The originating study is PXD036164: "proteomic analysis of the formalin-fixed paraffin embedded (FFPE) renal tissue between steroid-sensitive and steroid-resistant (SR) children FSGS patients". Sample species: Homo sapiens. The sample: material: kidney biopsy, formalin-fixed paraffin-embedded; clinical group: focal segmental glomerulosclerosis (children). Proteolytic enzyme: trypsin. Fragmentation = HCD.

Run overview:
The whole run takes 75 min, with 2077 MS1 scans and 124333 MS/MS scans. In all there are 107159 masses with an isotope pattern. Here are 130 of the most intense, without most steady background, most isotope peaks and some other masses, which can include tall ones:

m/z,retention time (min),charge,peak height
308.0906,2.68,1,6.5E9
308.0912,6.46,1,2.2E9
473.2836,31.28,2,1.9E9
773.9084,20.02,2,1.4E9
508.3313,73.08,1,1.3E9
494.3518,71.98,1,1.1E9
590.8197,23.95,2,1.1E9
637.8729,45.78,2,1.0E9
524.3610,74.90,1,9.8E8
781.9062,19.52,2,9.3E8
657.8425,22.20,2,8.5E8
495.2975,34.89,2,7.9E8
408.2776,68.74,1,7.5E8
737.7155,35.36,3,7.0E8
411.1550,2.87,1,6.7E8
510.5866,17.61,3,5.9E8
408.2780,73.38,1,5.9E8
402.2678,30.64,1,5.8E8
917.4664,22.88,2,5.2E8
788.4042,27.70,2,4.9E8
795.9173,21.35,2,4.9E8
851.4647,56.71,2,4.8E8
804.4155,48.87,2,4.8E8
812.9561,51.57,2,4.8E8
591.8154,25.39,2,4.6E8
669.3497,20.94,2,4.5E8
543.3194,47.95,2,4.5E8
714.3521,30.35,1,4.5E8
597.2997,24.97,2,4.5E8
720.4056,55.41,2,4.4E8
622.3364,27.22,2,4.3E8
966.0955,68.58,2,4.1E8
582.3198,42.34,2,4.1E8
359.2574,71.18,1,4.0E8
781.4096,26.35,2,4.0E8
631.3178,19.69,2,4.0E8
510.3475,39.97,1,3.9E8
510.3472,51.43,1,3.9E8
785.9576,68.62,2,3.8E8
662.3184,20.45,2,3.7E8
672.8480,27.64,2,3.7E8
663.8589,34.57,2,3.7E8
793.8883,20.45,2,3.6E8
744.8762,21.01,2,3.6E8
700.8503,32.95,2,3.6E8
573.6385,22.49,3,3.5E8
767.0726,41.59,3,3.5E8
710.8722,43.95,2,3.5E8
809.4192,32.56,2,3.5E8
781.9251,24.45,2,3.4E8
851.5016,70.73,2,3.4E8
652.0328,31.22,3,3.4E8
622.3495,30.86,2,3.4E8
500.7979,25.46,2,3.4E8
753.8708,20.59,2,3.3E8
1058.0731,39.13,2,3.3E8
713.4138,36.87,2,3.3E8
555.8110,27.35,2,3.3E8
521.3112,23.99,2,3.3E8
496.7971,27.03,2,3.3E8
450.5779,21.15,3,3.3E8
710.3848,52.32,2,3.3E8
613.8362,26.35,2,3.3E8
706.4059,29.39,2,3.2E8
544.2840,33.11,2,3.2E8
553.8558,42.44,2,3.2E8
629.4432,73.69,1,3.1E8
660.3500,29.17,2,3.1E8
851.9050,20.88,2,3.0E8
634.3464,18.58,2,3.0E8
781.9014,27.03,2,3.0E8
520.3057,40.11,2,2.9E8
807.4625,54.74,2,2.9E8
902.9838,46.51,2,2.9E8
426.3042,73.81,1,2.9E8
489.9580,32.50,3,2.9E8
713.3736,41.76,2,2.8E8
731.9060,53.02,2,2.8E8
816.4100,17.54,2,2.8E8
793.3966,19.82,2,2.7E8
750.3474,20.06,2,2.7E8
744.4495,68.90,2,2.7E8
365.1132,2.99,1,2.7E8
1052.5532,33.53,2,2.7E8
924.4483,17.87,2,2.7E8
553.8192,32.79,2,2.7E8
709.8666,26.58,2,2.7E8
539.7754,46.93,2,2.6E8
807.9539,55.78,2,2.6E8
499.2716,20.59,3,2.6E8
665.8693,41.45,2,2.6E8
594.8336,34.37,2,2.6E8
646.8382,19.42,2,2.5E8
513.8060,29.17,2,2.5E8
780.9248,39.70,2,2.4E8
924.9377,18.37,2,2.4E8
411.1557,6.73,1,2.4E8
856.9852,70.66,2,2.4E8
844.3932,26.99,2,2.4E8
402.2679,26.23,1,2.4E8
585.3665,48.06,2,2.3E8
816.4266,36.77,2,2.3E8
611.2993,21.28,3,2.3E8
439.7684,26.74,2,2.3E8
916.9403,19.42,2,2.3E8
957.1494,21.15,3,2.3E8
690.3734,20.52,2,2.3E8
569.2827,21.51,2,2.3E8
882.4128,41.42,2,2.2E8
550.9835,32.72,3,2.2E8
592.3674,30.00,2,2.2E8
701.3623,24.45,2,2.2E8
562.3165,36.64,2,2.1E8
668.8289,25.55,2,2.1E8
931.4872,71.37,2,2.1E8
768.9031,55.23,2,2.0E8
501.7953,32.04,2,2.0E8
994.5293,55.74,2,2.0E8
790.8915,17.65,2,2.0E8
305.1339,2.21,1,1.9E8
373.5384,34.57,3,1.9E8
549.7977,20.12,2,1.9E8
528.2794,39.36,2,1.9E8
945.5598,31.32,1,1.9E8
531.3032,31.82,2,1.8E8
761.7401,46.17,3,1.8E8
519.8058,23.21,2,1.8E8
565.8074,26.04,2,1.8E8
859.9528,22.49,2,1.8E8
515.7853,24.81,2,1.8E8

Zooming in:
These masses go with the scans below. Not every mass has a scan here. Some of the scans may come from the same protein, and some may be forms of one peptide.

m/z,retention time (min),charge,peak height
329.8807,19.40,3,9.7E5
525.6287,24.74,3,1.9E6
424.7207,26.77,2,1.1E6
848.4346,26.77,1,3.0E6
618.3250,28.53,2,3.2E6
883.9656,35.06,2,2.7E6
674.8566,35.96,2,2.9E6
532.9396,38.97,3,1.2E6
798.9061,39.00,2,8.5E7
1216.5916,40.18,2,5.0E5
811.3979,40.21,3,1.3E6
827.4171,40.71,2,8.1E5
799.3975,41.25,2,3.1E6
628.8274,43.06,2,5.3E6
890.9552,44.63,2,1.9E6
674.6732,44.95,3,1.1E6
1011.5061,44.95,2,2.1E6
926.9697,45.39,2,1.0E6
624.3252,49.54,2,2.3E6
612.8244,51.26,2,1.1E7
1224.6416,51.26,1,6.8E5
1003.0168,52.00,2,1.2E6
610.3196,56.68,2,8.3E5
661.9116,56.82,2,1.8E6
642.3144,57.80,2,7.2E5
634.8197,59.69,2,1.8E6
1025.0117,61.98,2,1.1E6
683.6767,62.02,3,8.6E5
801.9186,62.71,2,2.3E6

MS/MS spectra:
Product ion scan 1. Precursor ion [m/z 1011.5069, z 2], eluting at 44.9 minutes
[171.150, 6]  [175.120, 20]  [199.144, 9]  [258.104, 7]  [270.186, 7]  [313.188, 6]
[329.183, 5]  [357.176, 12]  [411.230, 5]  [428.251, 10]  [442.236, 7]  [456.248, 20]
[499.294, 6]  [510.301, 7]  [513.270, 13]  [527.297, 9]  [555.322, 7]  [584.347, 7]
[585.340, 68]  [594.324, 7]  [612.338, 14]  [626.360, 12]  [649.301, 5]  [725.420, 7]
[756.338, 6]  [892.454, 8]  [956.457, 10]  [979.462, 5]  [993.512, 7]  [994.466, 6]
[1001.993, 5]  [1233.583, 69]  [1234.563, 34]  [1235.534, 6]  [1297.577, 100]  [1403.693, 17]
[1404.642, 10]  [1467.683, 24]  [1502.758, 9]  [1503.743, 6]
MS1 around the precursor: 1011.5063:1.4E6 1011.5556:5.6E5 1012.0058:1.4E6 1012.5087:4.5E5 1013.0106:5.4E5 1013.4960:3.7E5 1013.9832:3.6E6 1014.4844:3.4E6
Ions assigned: y1 +R = 175.120; y6 = 756.338; y8 +SI = 956.457; y11 +PED = 1297.577; y11 2+ = 649.301; y13 +GI = 1467.683; b2 +VV = 199.144; b3 +A = 270.186; b5 +Q(deam)G = 456.248; b6 +V = 555.322; b7 +G = 612.338; b8 +I = 725.420; y8-CH4SO = 892.454; y11-CH4SO = 1233.583; y13-CH4SO = 1403.693; y14-CH4SO = 1502.758; b7-H2O = 594.324; a2 = 171.150; a5 = 428.251; a7 = 584.347; int(VAQ(deam)G) = 357.176
Peptide: VVAQ(deam)GVGIPEDSIFTM(ox)ADR
Match confidence: 98%
Runners-up: n/a
From: Protein AMBP (AMBP, P02760)

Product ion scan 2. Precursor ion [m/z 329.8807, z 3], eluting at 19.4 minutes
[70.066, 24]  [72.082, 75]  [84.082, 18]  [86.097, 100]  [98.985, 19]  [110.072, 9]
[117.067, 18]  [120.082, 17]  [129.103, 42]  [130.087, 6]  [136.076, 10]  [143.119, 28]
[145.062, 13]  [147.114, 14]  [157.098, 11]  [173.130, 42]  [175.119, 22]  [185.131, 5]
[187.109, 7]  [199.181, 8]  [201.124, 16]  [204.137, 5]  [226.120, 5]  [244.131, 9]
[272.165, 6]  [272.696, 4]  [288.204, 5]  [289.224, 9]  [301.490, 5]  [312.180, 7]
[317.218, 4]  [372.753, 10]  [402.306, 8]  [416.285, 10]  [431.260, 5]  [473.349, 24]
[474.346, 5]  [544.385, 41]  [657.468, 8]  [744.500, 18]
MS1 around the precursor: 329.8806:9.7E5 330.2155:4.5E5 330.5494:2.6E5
Ions assigned: y1 +K = 147.114; y2 +K(me) = 289.224; y3 +L = 402.306; y4 +A = 473.349; y5 +A = 544.385; y5 2+ = 272.696; y6 +L = 657.468; y7 +S = 744.500; y7 2+ = 372.753; b2 +SG = 145.062; b3 +V = 244.131; y1-H2O = 129.103; y1-NH3 = 130.087; b3-H2O = 226.120; a2 = 117.067; int(GV) = 157.098; int(SL-CO) = 173.130; int(LA) = 185.131; int(VS) = 187.109; int(SL) = 201.124; imm. V = 72.082; imm. K-NH3 = 84.082; imm. L/I = 86.097
Peptide: SGVSLAALK(me)K
Match confidence: 90%
Runners-up: n/a
From: Histone H1.4 (H1-4, P10412) (or a close relative)

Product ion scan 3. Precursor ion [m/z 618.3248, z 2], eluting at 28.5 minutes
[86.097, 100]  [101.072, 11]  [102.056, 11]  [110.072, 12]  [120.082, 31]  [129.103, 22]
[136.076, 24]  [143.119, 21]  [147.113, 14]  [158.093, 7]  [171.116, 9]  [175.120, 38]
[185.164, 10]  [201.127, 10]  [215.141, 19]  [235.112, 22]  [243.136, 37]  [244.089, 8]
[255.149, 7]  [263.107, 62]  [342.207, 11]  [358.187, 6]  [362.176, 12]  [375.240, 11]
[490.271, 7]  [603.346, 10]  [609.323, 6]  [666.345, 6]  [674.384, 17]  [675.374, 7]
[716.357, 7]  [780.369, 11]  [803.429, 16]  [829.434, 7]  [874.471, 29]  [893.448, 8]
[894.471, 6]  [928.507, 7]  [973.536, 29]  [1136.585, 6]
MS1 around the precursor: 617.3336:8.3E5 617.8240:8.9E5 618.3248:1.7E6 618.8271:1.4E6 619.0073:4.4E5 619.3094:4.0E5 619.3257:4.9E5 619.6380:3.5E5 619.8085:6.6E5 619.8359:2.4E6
Ions assigned: y1 +R = 175.120; y3 +IS = 375.240; y4 +D = 490.271; y5 +L = 603.346; y6 +A = 674.384; y7 +E = 803.429; y8 +A = 874.471; y9 +V = 973.536; b2 +VM(diox) = 263.107; b3 +V = 362.176; y1-NH3 = 158.093; a2 = 235.112; precursor-H2O 2+ = 609.323; int(VA-CO) = 143.119; int(VA) = 171.116; int(LDI) = 342.207; imm. L/I = 86.097; imm. E = 102.056
Peptide: VM(diox)VAEALDISR
Match confidence: 90%
Runners-up: n/a
From: Succinate--CoA ligase [GDP-forming] subunit beta, mitochondrial (SUCLG2, Q96I99)

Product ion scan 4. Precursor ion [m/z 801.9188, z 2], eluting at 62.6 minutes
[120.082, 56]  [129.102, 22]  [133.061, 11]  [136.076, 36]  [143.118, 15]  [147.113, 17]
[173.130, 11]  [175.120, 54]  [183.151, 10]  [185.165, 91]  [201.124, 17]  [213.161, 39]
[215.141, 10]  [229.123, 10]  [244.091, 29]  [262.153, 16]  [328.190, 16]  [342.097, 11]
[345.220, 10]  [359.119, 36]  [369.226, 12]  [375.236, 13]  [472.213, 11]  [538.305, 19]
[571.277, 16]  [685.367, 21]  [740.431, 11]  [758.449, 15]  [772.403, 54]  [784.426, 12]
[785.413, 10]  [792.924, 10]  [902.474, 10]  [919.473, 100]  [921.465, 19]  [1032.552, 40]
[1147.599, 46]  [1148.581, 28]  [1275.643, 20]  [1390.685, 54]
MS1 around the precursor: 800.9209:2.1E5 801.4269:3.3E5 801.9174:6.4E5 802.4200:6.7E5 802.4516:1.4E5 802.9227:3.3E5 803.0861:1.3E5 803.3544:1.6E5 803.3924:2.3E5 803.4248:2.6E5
Ions assigned: y1 +R = 175.120; y2 +S = 262.153; y3 +L = 375.236; y4 +Y = 538.305; y5 +F = 685.367; y6 +S = 772.403; y7 +F = 919.473; y8 +I = 1032.552; y9 +N(deam) = 1147.599; y10 +Q = 1275.643; y11 +D = 1390.685; b2 +LV = 213.161; b3 +D = 328.190; b5 +QN(deam) = 571.277; a2 = 185.165; precursor-H2O 2+ = 792.924; int(LS-CO) = 173.130; int(LS) = 201.124; imm. F = 120.082; imm. Y = 136.076
Peptide: LVDQN(deam)IFSFYLSR
Match confidence: 98%
Runners-up: n/a
From: Cathepsin D (CTSD, P07339)

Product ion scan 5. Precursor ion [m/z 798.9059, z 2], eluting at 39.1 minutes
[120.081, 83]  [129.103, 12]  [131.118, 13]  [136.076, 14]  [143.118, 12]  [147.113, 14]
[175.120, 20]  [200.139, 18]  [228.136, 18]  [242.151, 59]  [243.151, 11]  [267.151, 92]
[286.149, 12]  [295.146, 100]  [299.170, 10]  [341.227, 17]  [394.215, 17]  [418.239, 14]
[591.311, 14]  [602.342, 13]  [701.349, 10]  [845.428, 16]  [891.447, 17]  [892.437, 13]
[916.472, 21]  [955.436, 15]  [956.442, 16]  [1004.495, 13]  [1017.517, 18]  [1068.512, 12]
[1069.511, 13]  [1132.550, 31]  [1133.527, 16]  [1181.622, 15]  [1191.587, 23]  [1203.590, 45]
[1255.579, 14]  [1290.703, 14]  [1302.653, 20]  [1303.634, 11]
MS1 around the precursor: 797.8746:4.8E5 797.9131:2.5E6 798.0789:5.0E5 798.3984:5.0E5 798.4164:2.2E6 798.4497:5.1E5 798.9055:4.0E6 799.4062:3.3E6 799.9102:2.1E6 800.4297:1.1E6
Ions assigned: y1 +K = 147.113; y6 = 602.342; y8 +NE = 845.428; y9 +A = 916.472; y10 +T = 1017.517; y11 +D = 1132.550; y12 +A = 1203.590; y13 +V = 1302.653; b2 +FF = 295.146; b3 +V = 394.215; y1-H2O = 129.103; y2-H2O = 200.139; a2 = 267.151; imm. F = 120.081
Peptide: FFVADTANEALEAAK
Match confidence: 99%
Runners-up: n/a
From: Succinate--CoA ligase [GDP-forming] subunit beta, mitochondrial (SUCLG2, Q96I99)

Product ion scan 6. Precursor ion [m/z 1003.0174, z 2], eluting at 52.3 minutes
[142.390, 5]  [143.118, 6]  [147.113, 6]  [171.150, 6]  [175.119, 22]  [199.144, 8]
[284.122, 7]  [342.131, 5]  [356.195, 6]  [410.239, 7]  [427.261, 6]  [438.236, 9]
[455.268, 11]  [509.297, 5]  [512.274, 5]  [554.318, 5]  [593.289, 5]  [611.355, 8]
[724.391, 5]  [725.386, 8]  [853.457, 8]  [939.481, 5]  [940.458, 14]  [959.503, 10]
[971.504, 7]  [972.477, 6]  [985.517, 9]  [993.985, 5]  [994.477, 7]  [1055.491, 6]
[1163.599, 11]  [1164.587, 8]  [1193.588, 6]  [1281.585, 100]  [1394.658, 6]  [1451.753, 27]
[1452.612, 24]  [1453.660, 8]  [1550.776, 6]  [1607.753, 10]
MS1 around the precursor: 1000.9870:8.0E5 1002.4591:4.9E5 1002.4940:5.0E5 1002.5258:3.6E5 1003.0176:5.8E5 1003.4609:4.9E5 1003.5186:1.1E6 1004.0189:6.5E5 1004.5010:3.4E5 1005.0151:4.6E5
Ions assigned: y1 +R = 175.119; y8 = 940.458; y9 +D = 1055.491; y11 +PE = 1281.585; y12 +I = 1394.658; y14 +VG = 1550.776; y15 +G = 1607.753; b2 +VV = 199.144; b5 +AQG = 455.268; b7 +VG = 611.355; b5-NH3 = 438.236; a2 = 171.150; precursor-H2O 2+ = 993.985; precursor-NH3 2+ = 994.477; int(PED) = 342.131; int(VAQG) = 356.195
Peptide: VVAQGVGIPEDSIFTMADR
Match confidence: 90%
Runners-up: n/a
From: Protein AMBP (AMBP, P02760)

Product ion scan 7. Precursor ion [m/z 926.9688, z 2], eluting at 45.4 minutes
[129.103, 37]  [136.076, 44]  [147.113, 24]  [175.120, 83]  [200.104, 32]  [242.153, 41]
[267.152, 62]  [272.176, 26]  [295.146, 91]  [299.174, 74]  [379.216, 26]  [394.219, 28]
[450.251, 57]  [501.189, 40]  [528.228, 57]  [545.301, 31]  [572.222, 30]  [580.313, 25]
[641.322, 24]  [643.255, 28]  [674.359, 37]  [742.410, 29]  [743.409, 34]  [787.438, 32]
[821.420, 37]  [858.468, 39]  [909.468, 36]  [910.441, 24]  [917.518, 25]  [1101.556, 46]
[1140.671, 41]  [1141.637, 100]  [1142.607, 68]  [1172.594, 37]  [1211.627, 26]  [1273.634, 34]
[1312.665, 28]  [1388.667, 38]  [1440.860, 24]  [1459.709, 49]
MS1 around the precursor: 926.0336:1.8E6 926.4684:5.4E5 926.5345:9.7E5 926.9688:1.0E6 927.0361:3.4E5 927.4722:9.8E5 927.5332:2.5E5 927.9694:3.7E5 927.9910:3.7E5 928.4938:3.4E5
Relative to scan 5, the neutral mass is about 256.13 Da heavier. The peaks in common include scan 5's b2 and b3. Moved by the same mass: scan 5's y6 to 858.468 (y7 here), y8 to 1101.556 (y9 here), y9 to 1172.594 (y10 here), y10 to 1273.634 (y11 here), y11 to 1388.667 (y12 here).
Ions assigned: y1 +R = 175.120; y4 +AAK(succ) = 545.301; y5 +E = 674.359; y6 +L = 787.438; y7 +A = 858.468; y9 +NE = 1101.556; y10 +A = 1172.594; y11 +T = 1273.634; y12 +D = 1388.667; y13 +A = 1459.709; b2 +FF = 295.146; b3 +V = 394.219; a2 = 267.152
Peptide: FFVADTANEALEAAK(succ)R
Match confidence: 90%
Runners-up: n/a
From: Succinate--CoA ligase [GDP-forming] subunit beta, mitochondrial (SUCLG2, Q96I99)

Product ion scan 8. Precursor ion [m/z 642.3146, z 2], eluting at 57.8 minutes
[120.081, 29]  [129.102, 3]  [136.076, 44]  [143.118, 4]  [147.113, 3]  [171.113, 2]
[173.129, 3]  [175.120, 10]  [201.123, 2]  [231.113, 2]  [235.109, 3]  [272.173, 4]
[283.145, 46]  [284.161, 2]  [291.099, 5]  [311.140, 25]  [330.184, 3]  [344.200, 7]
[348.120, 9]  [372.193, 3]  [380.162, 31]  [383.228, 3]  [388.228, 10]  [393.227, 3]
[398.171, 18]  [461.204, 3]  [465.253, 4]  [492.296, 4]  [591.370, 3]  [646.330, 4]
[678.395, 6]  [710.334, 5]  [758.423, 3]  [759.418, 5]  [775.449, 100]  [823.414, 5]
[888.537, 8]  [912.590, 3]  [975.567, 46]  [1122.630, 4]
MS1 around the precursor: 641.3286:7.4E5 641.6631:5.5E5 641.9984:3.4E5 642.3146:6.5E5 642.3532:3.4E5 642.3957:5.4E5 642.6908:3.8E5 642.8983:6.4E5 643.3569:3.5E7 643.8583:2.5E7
Ions assigned: y1 +R = 175.120; y2 +P = 272.173; y6 = 710.334; y7 +L = 823.414; b2 +(fo)-FD = 291.099; b3 +G = 348.120; b4 +I = 461.204; y6-CH4SO = 646.330; y7-CH4SO = 759.418; imm. F = 120.081; imm. Y = 136.076
Peptide: (fo)-FDGILGM(ox)AYPR
Match confidence: 70%
Runners-up: n/a
From: Cathepsin D (CTSD, P07339), if the peptide is right

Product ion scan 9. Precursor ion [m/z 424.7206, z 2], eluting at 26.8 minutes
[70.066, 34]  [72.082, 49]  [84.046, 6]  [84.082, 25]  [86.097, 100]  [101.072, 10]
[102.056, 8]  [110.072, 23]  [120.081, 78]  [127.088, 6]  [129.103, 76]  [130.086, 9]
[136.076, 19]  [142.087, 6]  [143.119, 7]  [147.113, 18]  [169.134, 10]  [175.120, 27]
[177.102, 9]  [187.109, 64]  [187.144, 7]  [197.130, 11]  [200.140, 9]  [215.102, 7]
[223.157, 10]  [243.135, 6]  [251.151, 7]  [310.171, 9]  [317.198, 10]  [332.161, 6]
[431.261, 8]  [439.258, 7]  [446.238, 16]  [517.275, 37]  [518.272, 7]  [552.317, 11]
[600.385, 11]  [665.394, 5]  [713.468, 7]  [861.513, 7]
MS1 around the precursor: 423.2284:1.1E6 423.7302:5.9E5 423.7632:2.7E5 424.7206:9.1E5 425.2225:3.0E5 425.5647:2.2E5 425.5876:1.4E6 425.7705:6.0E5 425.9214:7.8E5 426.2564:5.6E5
Ions assigned: y1 +R = 175.120; y3 +AA = 317.198; y4 +E = 446.238; y5 +A = 517.275; b3 +(fo)-VGF = 332.161; imm. V = 72.082; imm. E-H2O = 84.046; imm. E = 102.056; imm. F = 120.081
Peptide: (fo)-VGFAEAAR
Match confidence: 85%
Runners-up: n/a
From: Cathepsin D (CTSD, P07339)

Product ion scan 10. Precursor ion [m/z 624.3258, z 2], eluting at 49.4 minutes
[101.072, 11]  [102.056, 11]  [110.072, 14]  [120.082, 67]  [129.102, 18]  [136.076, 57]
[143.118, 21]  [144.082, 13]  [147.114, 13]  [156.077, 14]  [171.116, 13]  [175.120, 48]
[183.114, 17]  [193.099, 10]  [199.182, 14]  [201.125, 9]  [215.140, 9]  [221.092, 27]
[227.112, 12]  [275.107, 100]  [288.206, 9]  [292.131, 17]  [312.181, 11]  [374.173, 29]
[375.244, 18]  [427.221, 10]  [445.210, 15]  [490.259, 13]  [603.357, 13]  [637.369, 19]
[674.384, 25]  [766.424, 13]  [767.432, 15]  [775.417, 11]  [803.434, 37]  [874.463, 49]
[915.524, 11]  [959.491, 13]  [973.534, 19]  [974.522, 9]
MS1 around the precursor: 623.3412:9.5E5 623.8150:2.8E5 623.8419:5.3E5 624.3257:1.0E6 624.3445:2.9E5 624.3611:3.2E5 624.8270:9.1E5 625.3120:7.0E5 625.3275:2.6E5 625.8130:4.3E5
Relative to scan 3, the neutral mass is about 12.00 Da heavier. The peaks in common include scan 3's y1, y4, y5, y6, y7, y8 and y9. Shifted by that mass: scan 3's b2 to 275.107, b3 to 374.173.
Ions assigned: y1 +R = 175.120; y4 +DIS = 490.259; y5 +L = 603.357; y6 +A = 674.384; y7 +E = 803.434; y8 +A = 874.463; y9 +V = 973.534; b2 +(fo)-VM(ox) = 275.107; b3 +V = 374.173; b4 +A = 445.210; int(IS-H2O) = 183.114; int(IS) = 201.125; imm. E = 102.056
Peptide: (fo)-VM(ox)VAEALDISR
Match confidence: 90%
Runners-up: n/a
From: Succinate--CoA ligase [GDP-forming] subunit beta, mitochondrial (SUCLG2, Q96I99)

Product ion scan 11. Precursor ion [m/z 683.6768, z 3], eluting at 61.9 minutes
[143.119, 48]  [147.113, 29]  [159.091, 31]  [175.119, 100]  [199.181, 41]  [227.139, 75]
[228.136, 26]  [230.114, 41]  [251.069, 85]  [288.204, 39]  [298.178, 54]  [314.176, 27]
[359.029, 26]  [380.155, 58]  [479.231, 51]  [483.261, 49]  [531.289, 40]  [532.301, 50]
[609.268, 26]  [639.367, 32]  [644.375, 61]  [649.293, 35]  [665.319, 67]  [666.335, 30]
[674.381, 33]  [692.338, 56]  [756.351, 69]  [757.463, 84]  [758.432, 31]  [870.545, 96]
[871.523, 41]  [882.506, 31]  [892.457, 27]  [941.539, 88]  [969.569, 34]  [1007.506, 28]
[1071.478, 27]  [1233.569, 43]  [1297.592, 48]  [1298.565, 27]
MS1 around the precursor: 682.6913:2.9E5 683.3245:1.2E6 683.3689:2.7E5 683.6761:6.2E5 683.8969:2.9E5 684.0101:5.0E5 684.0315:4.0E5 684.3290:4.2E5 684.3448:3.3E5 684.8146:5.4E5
Ions assigned: y1 +R = 175.119; y5 = 609.268; y9 = 1071.478; y11 +PE = 1297.592; y11 2+ = 649.293; b2 +(fo)-VV = 227.139; b3 +A = 298.178; b5 +QG = 483.261; y6-CH4SO = 692.338; y8-CH4SO = 892.457
Peptide: (fo)-VVAQGVGIPEDSIFTM(ox)ADR
Match confidence: 40%
Runners-up: n/a
From: Protein AMBP (AMBP, P02760), if the peptide is right

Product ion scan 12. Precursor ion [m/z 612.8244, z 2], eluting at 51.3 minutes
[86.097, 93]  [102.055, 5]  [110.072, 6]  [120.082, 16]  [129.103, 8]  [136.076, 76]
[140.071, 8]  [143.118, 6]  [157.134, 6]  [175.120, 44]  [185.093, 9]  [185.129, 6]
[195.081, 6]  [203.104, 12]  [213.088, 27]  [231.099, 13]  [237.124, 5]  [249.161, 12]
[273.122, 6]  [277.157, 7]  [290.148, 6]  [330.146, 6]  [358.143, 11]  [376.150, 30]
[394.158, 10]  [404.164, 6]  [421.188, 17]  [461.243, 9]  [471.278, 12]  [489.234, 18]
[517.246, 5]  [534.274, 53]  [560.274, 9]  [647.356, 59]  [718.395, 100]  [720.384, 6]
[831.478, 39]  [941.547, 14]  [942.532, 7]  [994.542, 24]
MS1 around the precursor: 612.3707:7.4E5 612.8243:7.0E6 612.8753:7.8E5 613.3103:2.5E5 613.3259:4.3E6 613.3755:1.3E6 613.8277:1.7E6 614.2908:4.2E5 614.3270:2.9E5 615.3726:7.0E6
Ions assigned: y1 +R = 175.120; y2 +D = 290.148; y3 +M = 421.188; y4 +L = 534.274; y5 +I = 647.356; y6 +A = 718.395; y7 +L = 831.478; y8 +Y = 994.542; b2 +ET = 231.099; b3 +Y = 394.158; y2-NH3 = 273.122; y3-NH3 = 404.164; y4-NH3 = 517.246; b2-H2O = 213.088; b3-H2O = 376.150; b4-H2O = 489.234; b5-H2O = 560.274; a1 = 102.055; a2 = 203.104; int(LA-CO) = 157.134; int(LA) = 185.129; int(YL-CO) = 249.161; int(YL) = 277.157; imm. L/I = 86.097; imm. Y = 136.076
Peptide: ETYLAILMDR
Match confidence: 99%
Runners-up: n/a
From: Succinate--CoA ligase [GDP-forming] subunit beta, mitochondrial (SUCLG2, Q96I99)

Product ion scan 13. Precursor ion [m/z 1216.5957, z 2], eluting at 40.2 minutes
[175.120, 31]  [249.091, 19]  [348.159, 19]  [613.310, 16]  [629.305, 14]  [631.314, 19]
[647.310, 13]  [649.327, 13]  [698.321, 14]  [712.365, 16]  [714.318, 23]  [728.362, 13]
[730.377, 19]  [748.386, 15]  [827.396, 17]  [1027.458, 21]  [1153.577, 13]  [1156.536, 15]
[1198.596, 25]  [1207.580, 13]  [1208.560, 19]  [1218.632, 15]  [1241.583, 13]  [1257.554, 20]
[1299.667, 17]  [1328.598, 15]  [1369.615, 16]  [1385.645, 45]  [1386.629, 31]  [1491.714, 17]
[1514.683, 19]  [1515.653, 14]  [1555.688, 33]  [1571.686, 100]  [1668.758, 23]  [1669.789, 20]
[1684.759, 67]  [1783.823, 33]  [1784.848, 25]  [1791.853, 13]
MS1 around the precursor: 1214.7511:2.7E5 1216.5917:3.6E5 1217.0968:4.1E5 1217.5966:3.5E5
Ions assigned: y1 +R = 175.120; y6 = 714.318; y7 +I = 827.396; y9 +AE = 1027.458; y10 +E = 1156.536; y11 +T = 1257.554; y12 +A = 1328.598; y13 +G = 1385.645; y14 +E = 1514.683; y15 +G = 1571.686; y16 +L = 1684.759; y17 +V = 1783.823; b2 +M(ox)T = 249.091; b3 +V = 348.159; b6 +STL = 649.327; b7 +V = 748.386; b6-H2O = 631.314; b7-H2O = 730.377; precursor-H2O 2+ = 1207.580
Peptide: M(ox)TVSTLVLGEGATEAEISM(diox)TSTR
Match confidence: 85%
Runners-up: n/a
From: Protein AMBP (AMBP, P02760)

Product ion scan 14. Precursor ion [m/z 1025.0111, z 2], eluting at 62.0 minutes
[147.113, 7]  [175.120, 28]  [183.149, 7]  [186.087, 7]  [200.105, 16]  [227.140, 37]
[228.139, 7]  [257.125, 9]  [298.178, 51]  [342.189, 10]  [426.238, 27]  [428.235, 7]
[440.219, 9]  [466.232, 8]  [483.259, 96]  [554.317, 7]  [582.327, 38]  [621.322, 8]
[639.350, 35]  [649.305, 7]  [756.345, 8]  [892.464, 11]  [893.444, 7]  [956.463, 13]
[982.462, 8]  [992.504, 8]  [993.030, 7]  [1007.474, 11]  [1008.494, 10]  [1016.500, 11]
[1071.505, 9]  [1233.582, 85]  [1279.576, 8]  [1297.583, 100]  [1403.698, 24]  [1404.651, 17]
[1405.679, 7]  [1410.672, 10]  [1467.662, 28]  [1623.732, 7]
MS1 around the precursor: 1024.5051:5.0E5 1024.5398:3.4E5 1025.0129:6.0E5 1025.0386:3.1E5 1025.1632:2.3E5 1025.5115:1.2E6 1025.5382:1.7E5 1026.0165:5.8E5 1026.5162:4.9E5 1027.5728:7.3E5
Relative to scan 1, the neutral mass is about 27.01 Da heavier. The peaks in common include that scan's y1, y6, y8 and y11. Shifted by that mass: that scan's b5 to 483.259, b6 to 582.327, b7 to 639.350.
Ions assigned: y1 +R = 175.120; y6 = 756.345; y8 +SI = 956.463; y11 +PED = 1297.583; y12 +I = 1410.672; b2 +(fo)-VV = 227.140; b3 +A = 298.178; b4 +Q = 426.238; b5 +G = 483.259; b6 +V = 582.327; b7 +G = 639.350; y8-CH4SO = 892.464; y11-CH4SO = 1233.582; y11-H2O = 1279.576; y13-CH4SO = 1403.698; b5-NH3 = 466.232; precursor-NH3 2+ = 1016.500; int(QG) = 186.087; int(AQ) = 200.105; int(AQG) = 257.125
Peptide: (fo)-VVAQGVGIPEDSIFTM(ox)ADR
Match confidence: 90%
Runners-up: n/a
From: Protein AMBP (AMBP, P02760)

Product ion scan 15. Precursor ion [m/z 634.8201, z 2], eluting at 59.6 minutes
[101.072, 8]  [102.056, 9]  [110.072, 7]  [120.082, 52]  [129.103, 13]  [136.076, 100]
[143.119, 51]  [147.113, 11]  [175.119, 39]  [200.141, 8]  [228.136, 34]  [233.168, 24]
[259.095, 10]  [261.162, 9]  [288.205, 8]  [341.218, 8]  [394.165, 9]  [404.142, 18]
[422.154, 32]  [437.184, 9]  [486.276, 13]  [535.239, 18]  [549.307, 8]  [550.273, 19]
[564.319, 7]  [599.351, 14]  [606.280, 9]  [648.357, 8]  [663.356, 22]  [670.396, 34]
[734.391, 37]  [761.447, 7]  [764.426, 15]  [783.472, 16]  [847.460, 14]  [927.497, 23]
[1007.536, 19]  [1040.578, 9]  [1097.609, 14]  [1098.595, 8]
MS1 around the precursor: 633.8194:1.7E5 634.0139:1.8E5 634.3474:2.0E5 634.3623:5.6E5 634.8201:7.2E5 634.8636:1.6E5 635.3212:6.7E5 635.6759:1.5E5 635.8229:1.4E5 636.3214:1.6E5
Ions assigned: y1 +R = 175.119; y3 +M(ox)D = 437.184; y4 +L = 550.273; y5 +I = 663.356; y6 +A = 734.391; y7 +L = 847.460; b2 +(fo)-ET = 259.095; b3 +Y = 422.154; b4 +L = 535.239; b5 +A = 606.280; y5-CH4SO = 599.351; y6-CH4SO = 670.396; y7-CH4SO = 783.472; b3-H2O = 404.142; a3 = 394.165; imm. E = 102.056; imm. Y = 136.076
Peptide: (fo)-ETYLAILM(ox)DR
Match confidence: 85%
Runners-up: n/a
From: Succinate--CoA ligase [GDP-forming] subunit beta, mitochondrial (SUCLG2, Q96I99)

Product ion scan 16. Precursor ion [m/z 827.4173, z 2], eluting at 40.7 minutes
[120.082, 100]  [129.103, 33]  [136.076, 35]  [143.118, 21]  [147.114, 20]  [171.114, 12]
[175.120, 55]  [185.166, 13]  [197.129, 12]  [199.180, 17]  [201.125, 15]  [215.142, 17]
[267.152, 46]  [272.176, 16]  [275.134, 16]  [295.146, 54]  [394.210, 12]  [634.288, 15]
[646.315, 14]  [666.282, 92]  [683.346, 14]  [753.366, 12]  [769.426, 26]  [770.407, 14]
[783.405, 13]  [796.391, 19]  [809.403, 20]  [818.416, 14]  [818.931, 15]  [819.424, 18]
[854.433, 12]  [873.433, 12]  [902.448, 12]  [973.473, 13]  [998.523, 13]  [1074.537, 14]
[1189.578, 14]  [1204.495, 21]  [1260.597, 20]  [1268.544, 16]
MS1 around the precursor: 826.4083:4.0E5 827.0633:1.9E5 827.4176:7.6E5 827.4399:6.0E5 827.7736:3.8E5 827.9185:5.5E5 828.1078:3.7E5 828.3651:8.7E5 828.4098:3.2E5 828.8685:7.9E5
Ions assigned: y1 +K = 147.114; y8 = 902.448; y9 +A = 973.473; y10 +T = 1074.537; y11 +D = 1189.578; y12 +A = 1260.597; b2 +FF = 295.146; b3 +V = 394.210; y1-H2O = 129.103; y2-NH3 = 201.125; y7-H2O = 770.407; a2 = 267.152; precursor-H2O 2+ = 818.416; imm. F = 120.082
Peptide: FFVADTANEALE(cam)AAK
Match confidence: 20%
Runners-up: FFVADTANE(cam)ALEAAK, probability 15%
From: Succinate--CoA ligase [GDP-forming] subunit beta, mitochondrial (SUCLG2, Q96I99), if the peptide is right

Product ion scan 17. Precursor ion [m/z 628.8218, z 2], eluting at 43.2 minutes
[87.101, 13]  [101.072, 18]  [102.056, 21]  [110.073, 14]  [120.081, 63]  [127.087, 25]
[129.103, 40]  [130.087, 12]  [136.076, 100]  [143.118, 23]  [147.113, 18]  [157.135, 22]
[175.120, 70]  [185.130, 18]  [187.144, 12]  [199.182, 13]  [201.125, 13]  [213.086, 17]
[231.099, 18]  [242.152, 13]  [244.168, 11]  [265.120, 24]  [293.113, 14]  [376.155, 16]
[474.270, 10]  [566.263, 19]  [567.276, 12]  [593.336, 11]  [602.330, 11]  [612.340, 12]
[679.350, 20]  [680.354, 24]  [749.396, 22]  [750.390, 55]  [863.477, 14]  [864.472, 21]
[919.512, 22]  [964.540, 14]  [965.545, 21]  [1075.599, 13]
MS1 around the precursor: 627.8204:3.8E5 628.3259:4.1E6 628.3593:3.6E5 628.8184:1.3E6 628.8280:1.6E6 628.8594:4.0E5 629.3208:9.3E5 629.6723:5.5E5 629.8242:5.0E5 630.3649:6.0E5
Compared with scan 12, the neutral mass is about 31.99 Da heavier. The peaks in common include that scan's b2 and y1. Moved by the same mass: that scan's y4 to 566.263, y5 to 679.350, y6 to 750.390, y7 to 863.477.
Ions assigned: y1 +R = 175.120; y4 +LM(diox)D = 566.263; y5 +I = 679.350; y6 +A = 750.390; y7 +L = 863.477; b2 +ET = 231.099; b2-H2O = 213.086; b3-H2O = 376.155; a1 = 102.056; imm. Y = 136.076
Peptide: ETYLAILM(diox)DR
Match confidence: 85%
Runners-up: n/a
From: Succinate--CoA ligase [GDP-forming] subunit beta, mitochondrial (SUCLG2, Q96I99)

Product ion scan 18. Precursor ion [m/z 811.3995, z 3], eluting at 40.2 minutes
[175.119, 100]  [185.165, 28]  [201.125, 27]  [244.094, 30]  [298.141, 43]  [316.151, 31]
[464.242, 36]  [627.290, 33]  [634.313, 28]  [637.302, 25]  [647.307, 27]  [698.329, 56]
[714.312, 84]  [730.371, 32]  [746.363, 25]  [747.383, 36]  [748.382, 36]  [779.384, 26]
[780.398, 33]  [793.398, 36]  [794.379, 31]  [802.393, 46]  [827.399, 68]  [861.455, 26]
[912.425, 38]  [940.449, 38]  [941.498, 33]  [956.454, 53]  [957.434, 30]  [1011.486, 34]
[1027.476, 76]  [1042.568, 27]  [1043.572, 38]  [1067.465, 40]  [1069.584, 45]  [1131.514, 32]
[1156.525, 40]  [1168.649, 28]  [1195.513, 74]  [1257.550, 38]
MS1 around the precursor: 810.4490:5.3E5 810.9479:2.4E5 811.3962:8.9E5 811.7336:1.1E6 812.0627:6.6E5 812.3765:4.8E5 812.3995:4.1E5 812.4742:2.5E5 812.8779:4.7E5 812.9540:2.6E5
Ions assigned: y1 +R = 175.119; y4 +TST = 464.242; y6 +SM(diox) = 714.312; y7 +I = 827.399; y8 +E = 956.454; y9 +A = 1027.476; y10 +E = 1156.525; y11 +T = 1257.550; b7 = 748.382; y18-NH3 2+ = 940.449; b7-H2O = 730.371; int(GEG) = 244.094
Peptide: M(ox)TVSTLVLGEGATEAEISM(diox)TSTR
Match confidence: 40%
Runners-up: n/a
From: Protein AMBP (AMBP, P02760), if the peptide is right

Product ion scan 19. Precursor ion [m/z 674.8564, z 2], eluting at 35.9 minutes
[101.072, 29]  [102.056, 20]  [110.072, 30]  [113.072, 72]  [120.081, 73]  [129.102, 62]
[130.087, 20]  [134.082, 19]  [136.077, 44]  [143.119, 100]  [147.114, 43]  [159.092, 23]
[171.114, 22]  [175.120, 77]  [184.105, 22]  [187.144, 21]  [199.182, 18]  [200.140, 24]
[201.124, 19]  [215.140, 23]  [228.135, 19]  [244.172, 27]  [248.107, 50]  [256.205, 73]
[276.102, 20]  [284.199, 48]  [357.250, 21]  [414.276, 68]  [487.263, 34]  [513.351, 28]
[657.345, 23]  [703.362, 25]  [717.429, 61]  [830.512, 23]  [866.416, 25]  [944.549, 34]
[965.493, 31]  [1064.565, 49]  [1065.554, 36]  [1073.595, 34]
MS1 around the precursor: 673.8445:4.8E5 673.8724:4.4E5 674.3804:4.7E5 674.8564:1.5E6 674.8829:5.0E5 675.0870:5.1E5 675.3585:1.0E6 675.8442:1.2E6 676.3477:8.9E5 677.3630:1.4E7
Ions assigned: y1 +K = 147.114; y3 +PL = 357.250; y4 +G = 414.276; y7 +GFV = 717.429; y8 +L = 830.512; y9 +N = 944.549; y10 +E = 1073.595; b2 +(cam)-M(ox)A = 276.102; y1-H2O = 129.102; y1-NH3 = 130.087; a2 = 248.107; imm. E = 102.056; imm. F = 120.081
Peptide: (cam)-M(ox)AENLGFVGPLK
Match confidence: 65%
Runners-up: n/a
From: Succinate--CoA ligase [GDP-forming] subunit beta, mitochondrial (SUCLG2, Q96I99), if the peptide is right

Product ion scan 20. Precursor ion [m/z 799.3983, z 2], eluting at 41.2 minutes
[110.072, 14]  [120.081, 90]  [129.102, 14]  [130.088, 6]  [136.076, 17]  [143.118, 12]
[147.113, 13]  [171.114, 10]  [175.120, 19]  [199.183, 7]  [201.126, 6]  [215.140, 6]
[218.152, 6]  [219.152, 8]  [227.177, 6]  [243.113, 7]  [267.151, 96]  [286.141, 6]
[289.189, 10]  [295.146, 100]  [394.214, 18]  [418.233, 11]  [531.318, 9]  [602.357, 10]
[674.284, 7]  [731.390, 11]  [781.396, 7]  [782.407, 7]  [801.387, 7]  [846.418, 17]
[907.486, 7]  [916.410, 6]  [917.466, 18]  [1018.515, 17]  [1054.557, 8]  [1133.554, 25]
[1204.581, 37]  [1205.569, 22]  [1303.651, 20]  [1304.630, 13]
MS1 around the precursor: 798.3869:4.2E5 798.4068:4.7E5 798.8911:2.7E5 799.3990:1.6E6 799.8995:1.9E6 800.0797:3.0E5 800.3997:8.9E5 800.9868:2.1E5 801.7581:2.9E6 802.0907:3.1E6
Against scan 5, this peptide measures about 0.98 Da heavier. The peaks in common include scan 5's b2, b3, y1 and y6. Moved by the same mass: that scan's y8 to 846.418, y9 to 917.466, y10 to 1018.515, y11 to 1133.554, y12 to 1204.581.
Ions assigned: y1 +K = 147.113; y2 +A = 218.152; y3 +A = 289.189; y4 +E = 418.233; y5 +L = 531.318; y6 +A = 602.357; y7 +E = 731.390; y8 +N(deam) = 846.418; y9 +A = 917.466; y10 +T = 1018.515; y11 +D = 1133.554; y12 +A = 1204.581; y13 +V = 1303.651; b2 +FF = 295.146; b3 +V = 394.214; y1-H2O = 129.102; y1-NH3 = 130.088; y2-NH3 = 201.126; a2 = 267.151; int(VA-CO) = 143.118; int(VA) = 171.114; int(VAD) = 286.141; imm. F = 120.081
Peptide: FFVADTAN(deam)EALEAAK
Match confidence: 99%
Runners-up: n/a
From: Succinate--CoA ligase [GDP-forming] subunit beta, mitochondrial (SUCLG2, Q96I99)

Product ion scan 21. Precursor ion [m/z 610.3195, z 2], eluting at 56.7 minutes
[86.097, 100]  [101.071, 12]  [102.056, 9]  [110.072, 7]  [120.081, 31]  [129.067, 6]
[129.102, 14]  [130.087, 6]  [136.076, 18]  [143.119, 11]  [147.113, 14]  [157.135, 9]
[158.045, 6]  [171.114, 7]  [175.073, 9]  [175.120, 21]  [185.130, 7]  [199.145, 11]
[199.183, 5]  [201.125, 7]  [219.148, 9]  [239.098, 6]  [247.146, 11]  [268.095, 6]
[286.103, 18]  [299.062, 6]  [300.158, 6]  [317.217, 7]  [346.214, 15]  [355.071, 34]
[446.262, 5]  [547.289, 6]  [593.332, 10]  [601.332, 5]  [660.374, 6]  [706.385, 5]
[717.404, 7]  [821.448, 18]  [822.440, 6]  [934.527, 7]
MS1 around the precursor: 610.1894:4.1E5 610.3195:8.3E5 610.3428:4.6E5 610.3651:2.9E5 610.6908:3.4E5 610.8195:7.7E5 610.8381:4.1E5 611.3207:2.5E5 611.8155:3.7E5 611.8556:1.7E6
Ions assigned: y1 +K = 147.113; y3 +GI = 317.217; y4 +E = 446.262; y5 +F = 593.332; y7 +DI = 821.448; y8 +I = 934.527; b1 +(fo)-E = 158.045; b2 +Q = 286.103; y1-H2O = 129.102; y1-NH3 = 130.087; b2-H2O = 268.095; int(GI-CO) = 143.119; int(GI) = 171.114; int(EGI) = 300.158; imm. L/I = 86.097; imm. Q = 101.071; imm. E = 102.056; imm. F = 120.081
Peptide: (fo)-EQIDIFEGIK
Match confidence: 90%
Runners-up: n/a
From: Succinate--CoA ligase [GDP-forming] subunit beta, mitochondrial (SUCLG2, Q96I99)

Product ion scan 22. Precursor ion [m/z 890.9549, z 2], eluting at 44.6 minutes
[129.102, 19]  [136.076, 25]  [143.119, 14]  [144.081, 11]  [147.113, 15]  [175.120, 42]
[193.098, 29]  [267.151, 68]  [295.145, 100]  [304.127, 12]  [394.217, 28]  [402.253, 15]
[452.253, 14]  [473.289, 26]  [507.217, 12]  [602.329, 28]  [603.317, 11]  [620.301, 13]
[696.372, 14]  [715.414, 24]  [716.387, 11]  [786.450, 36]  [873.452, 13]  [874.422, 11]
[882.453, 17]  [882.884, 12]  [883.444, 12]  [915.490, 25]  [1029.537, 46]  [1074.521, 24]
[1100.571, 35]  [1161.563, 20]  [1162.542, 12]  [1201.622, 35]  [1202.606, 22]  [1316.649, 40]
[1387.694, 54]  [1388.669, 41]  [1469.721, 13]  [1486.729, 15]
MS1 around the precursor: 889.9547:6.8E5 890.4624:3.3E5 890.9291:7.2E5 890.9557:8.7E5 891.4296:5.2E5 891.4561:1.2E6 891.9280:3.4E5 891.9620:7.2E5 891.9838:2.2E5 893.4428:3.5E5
Relative to scan 7, this peptide measures about 72.03 Da lighter. Recurring here: scan 7's b2, b3 and y1. Shifted by that mass: that scan's y5 to 602.329, y6 to 715.414, y7 to 786.450, y9 to 1029.537, y10 to 1100.571.
Ions assigned: y1 +R = 175.120; y4 +AAK(fo) = 473.289; y5 +E = 602.329; y6 +L = 715.414; y7 +A = 786.450; y8 +E = 915.490; y9 +N = 1029.537; y10 +A = 1100.571; y11 +T = 1201.622; y12 +D = 1316.649; y13 +A = 1387.694; b2 +FF = 295.145; b3 +V = 394.217; y14-NH3 = 1469.721; b11-H2O = 1161.563; b11-NH3 = 1162.542; a2 = 267.151
Peptide: FFVADTANEALEAAK(fo)R
Match confidence: 90%
Runners-up: n/a
From: Succinate--CoA ligase [GDP-forming] subunit beta, mitochondrial (SUCLG2, Q96I99)

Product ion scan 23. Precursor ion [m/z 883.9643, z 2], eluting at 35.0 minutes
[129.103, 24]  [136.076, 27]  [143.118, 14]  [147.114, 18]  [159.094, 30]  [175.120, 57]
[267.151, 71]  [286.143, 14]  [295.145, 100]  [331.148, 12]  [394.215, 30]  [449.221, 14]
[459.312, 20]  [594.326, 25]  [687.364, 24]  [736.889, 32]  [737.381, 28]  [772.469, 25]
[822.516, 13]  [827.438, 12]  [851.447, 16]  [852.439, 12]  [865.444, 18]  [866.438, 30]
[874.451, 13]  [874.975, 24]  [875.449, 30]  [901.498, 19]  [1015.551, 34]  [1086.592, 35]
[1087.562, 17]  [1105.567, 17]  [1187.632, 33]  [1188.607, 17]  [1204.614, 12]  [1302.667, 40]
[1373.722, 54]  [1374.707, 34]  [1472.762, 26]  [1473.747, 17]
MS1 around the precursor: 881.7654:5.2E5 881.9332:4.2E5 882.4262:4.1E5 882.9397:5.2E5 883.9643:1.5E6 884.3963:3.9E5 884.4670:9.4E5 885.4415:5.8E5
Against scan 22, this peptide measures about 13.98 Da lighter. The peaks in common include scan 22's b2, b3 and y1. Shifted by that mass: scan 22's y4 to 459.312, y7 to 772.469, y8 to 901.498, y9 to 1015.551, y10 to 1086.592.
Ions assigned: y1 +R = 175.120; y4 +AAK(me) = 459.312; y7 +ALE = 772.469; y8 +E = 901.498; y9 +N = 1015.551; y10 +A = 1086.592; y11 +T = 1187.632; y11 2+ = 594.326; y12 +D = 1302.667; y13 +A = 1373.722; y13 2+ = 687.364; y14 +V = 1472.762; y14 2+ = 736.889; b2 +FF = 295.145; b3 +V = 394.215; a2 = 267.151; precursor-NH3 2+ = 875.449
Peptide: FFVADTANEALEAAK(me)R
Match confidence: 80%
Runners-up: n/a
From: Succinate--CoA ligase [GDP-forming] subunit beta, mitochondrial (SUCLG2, Q96I99), if the peptide is right

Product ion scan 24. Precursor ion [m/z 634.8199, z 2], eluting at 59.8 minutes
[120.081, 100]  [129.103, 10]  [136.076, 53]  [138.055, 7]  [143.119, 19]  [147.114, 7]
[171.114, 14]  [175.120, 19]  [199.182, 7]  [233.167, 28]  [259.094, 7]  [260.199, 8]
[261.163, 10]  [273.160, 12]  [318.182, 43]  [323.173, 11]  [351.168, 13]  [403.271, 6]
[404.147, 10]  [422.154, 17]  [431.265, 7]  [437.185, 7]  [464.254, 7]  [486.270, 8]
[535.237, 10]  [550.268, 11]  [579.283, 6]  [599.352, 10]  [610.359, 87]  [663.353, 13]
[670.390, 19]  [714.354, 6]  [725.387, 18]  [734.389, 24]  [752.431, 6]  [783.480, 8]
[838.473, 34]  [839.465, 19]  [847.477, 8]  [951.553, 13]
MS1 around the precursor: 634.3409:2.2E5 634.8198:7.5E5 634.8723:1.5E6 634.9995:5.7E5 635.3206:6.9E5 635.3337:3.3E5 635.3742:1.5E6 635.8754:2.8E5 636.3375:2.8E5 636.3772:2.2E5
Same precursor as scan 15 and at about the same time. Shared peaks include scan 15's b3, b4, y1, y3, y4, y5, y6 and y7.
Ions assigned: y1 +R = 175.120; y3 +M(ox)D = 437.185; y4 +L = 550.268; y5 +I = 663.353; y6 +A = 734.389; y7 +L = 847.477; b2 +(fo)-ET = 259.094; b3 +Y = 422.154; b4 +L = 535.237; y4-CH4SO = 486.270; y5-CH4SO = 599.352; y5-H2O 2+ = 323.173; y6-CH4SO = 670.390; y7-CH4SO = 783.480; b3-H2O = 404.147; imm. Y = 136.076
Peptide: (fo)-ETYLAILM(ox)DR
Match confidence: 85%
Runners-up: n/a
From: Succinate--CoA ligase [GDP-forming] subunit beta, mitochondrial (SUCLG2, Q96I99)

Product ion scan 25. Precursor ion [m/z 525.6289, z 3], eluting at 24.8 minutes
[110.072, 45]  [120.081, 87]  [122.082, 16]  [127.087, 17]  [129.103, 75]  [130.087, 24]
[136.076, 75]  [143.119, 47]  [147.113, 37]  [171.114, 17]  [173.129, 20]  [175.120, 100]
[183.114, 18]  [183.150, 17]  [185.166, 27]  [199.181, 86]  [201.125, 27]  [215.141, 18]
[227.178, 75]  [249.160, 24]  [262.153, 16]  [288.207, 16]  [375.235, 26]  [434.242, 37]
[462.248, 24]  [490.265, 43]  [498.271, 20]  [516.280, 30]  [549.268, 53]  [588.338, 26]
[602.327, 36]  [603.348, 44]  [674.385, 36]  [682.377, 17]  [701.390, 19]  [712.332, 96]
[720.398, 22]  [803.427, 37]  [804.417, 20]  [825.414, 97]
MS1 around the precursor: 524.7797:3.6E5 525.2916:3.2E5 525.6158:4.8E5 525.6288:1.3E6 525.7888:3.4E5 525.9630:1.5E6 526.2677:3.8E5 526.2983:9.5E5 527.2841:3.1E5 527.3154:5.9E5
Relative to scan 10, the neutral mass is about 327.23 Da heavier. The peaks in common include that scan's y1, y4, y5, y6 and y7. Moved by the same mass: that scan's b2 to 602.327 (b5 here), b3 to 701.390 (b6 here).
Ions assigned: y1 +R = 175.120; y2 +S = 262.153; y3 +I = 375.235; y4 +D = 490.265; y5 +L = 603.348; y6 +A = 674.385; y7 +E = 803.427; b5 = 602.327; b6 +V = 701.390
Peptide: VNK(me)VM(ox)VAEALDISR
Match confidence: 85%
Runners-up: n/a
From: Succinate--CoA ligase [GDP-forming] subunit beta, mitochondrial (SUCLG2, Q96I99)

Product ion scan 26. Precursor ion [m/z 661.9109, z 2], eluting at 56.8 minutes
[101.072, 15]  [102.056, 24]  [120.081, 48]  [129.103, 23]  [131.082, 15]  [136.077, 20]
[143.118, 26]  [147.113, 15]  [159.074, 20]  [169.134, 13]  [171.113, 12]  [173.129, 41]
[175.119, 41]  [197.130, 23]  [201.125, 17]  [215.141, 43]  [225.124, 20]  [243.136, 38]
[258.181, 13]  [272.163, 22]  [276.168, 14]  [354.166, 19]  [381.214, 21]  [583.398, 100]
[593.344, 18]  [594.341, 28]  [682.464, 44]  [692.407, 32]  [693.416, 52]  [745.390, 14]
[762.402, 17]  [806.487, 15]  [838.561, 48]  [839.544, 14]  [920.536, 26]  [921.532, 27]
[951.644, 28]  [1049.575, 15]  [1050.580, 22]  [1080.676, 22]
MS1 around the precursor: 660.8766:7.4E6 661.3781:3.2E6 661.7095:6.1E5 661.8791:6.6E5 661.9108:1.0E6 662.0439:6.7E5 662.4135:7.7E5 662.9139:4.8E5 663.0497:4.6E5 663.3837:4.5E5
Ions assigned: y1 +R = 175.119; y5 = 583.398; y6 +V = 682.464; y7 +K(fo) = 838.561; y8 +L = 951.644; y9 +E = 1080.676; b2 +EL = 243.136; b2-H2O = 225.124; b3-H2O = 354.166; a1 = 102.056; a2 = 215.141; int(VP-CO) = 169.134; int(VP) = 197.130
Peptide: ELELK(fo)VPLVVR
Match confidence: 90%
Runners-up: n/a
From: Succinate--CoA ligase [GDP-forming] subunit beta, mitochondrial (SUCLG2, Q96I99)

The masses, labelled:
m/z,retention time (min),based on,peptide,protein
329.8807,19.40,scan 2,SGVSLAALK(me)K,H1-4 (or a close relative)
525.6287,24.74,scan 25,VNK(me)VM(ox)VAEALDISR,SUCLG2
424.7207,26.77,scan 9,(fo)-VGFAEAAR,CTSD
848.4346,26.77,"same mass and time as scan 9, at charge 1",(fo)-VGFAEAAR,CTSD
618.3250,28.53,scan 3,VM(diox)VAEALDISR,SUCLG2
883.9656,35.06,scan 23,FFVADTANEALEAAK(me)R (uncertain),"SUCLG2, if the peptide is right"
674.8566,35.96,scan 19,(cam)-M(ox)AENLGFVGPLK (uncertain),"SUCLG2, if the peptide is right"
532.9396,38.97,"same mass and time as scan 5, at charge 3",FFVADTANEALEAAK,SUCLG2
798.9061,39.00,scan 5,FFVADTANEALEAAK,SUCLG2
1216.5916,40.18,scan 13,M(ox)TVSTLVLGEGATEAEISM(diox)TSTR,AMBP
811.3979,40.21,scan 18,M(ox)TVSTLVLGEGATEAEISM(diox)TSTR (only a guess),"AMBP, if the peptide is right"
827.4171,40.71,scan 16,FFVADTANEALE(cam)AAK (only a guess),"SUCLG2, if the peptide is right"
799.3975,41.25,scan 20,FFVADTAN(deam)EALEAAK,SUCLG2
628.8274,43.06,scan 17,ETYLAILM(diox)DR,SUCLG2
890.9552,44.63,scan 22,FFVADTANEALEAAK(fo)R,SUCLG2
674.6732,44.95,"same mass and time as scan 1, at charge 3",VVAQ(deam)GVGIPEDSIFTM(ox)ADR,AMBP
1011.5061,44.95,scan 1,VVAQ(deam)GVGIPEDSIFTM(ox)ADR,AMBP
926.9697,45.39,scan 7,FFVADTANEALEAAK(succ)R,SUCLG2
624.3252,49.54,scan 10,(fo)-VM(ox)VAEALDISR,SUCLG2
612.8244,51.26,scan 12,ETYLAILMDR,SUCLG2
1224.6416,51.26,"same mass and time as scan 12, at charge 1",ETYLAILMDR,SUCLG2
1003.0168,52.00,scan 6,VVAQGVGIPEDSIFTMADR,AMBP
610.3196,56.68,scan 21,(fo)-EQIDIFEGIK,SUCLG2
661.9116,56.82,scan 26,ELELK(fo)VPLVVR,SUCLG2
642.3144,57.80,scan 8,(fo)-FDGILGM(ox)AYPR (uncertain),"CTSD, if the peptide is right"
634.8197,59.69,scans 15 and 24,(fo)-ETYLAILM(ox)DR,SUCLG2
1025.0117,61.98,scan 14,(fo)-VVAQGVGIPEDSIFTM(ox)ADR,AMBP
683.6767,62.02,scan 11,(fo)-VVAQGVGIPEDSIFTM(ox)ADR (only a guess),"AMBP, if the peptide is right"
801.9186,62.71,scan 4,LVDQN(deam)IFSFYLSR,CTSD

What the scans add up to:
- Scans 1, 6, 13 and 14: 2 peptides of Protein AMBP (AMBP, P02760). These scans cover residues 63-85 and 167-185 of its 352 residues. Scans 11 and 18 may belong here too.
- Scans 3, 5, 7, 10, 12, 15, 17, 20, 21, 22, 24, 25 and 26: 7 peptides of Succinate--CoA ligase [GDP-forming] subunit beta, mitochondrial (SUCLG2, Q96I99). These scans cover residues 59-74, 137-160, 191-200 and 382-392 of its 432 residues. Scans 16, 19 and 23 may belong here too.
- Scans 4 and 9: 2 peptides of Cathepsin D (CTSD, P07339). These scans cover residues 223-235 and 404-411 of its 412 residues. Scan 8 may belong here too.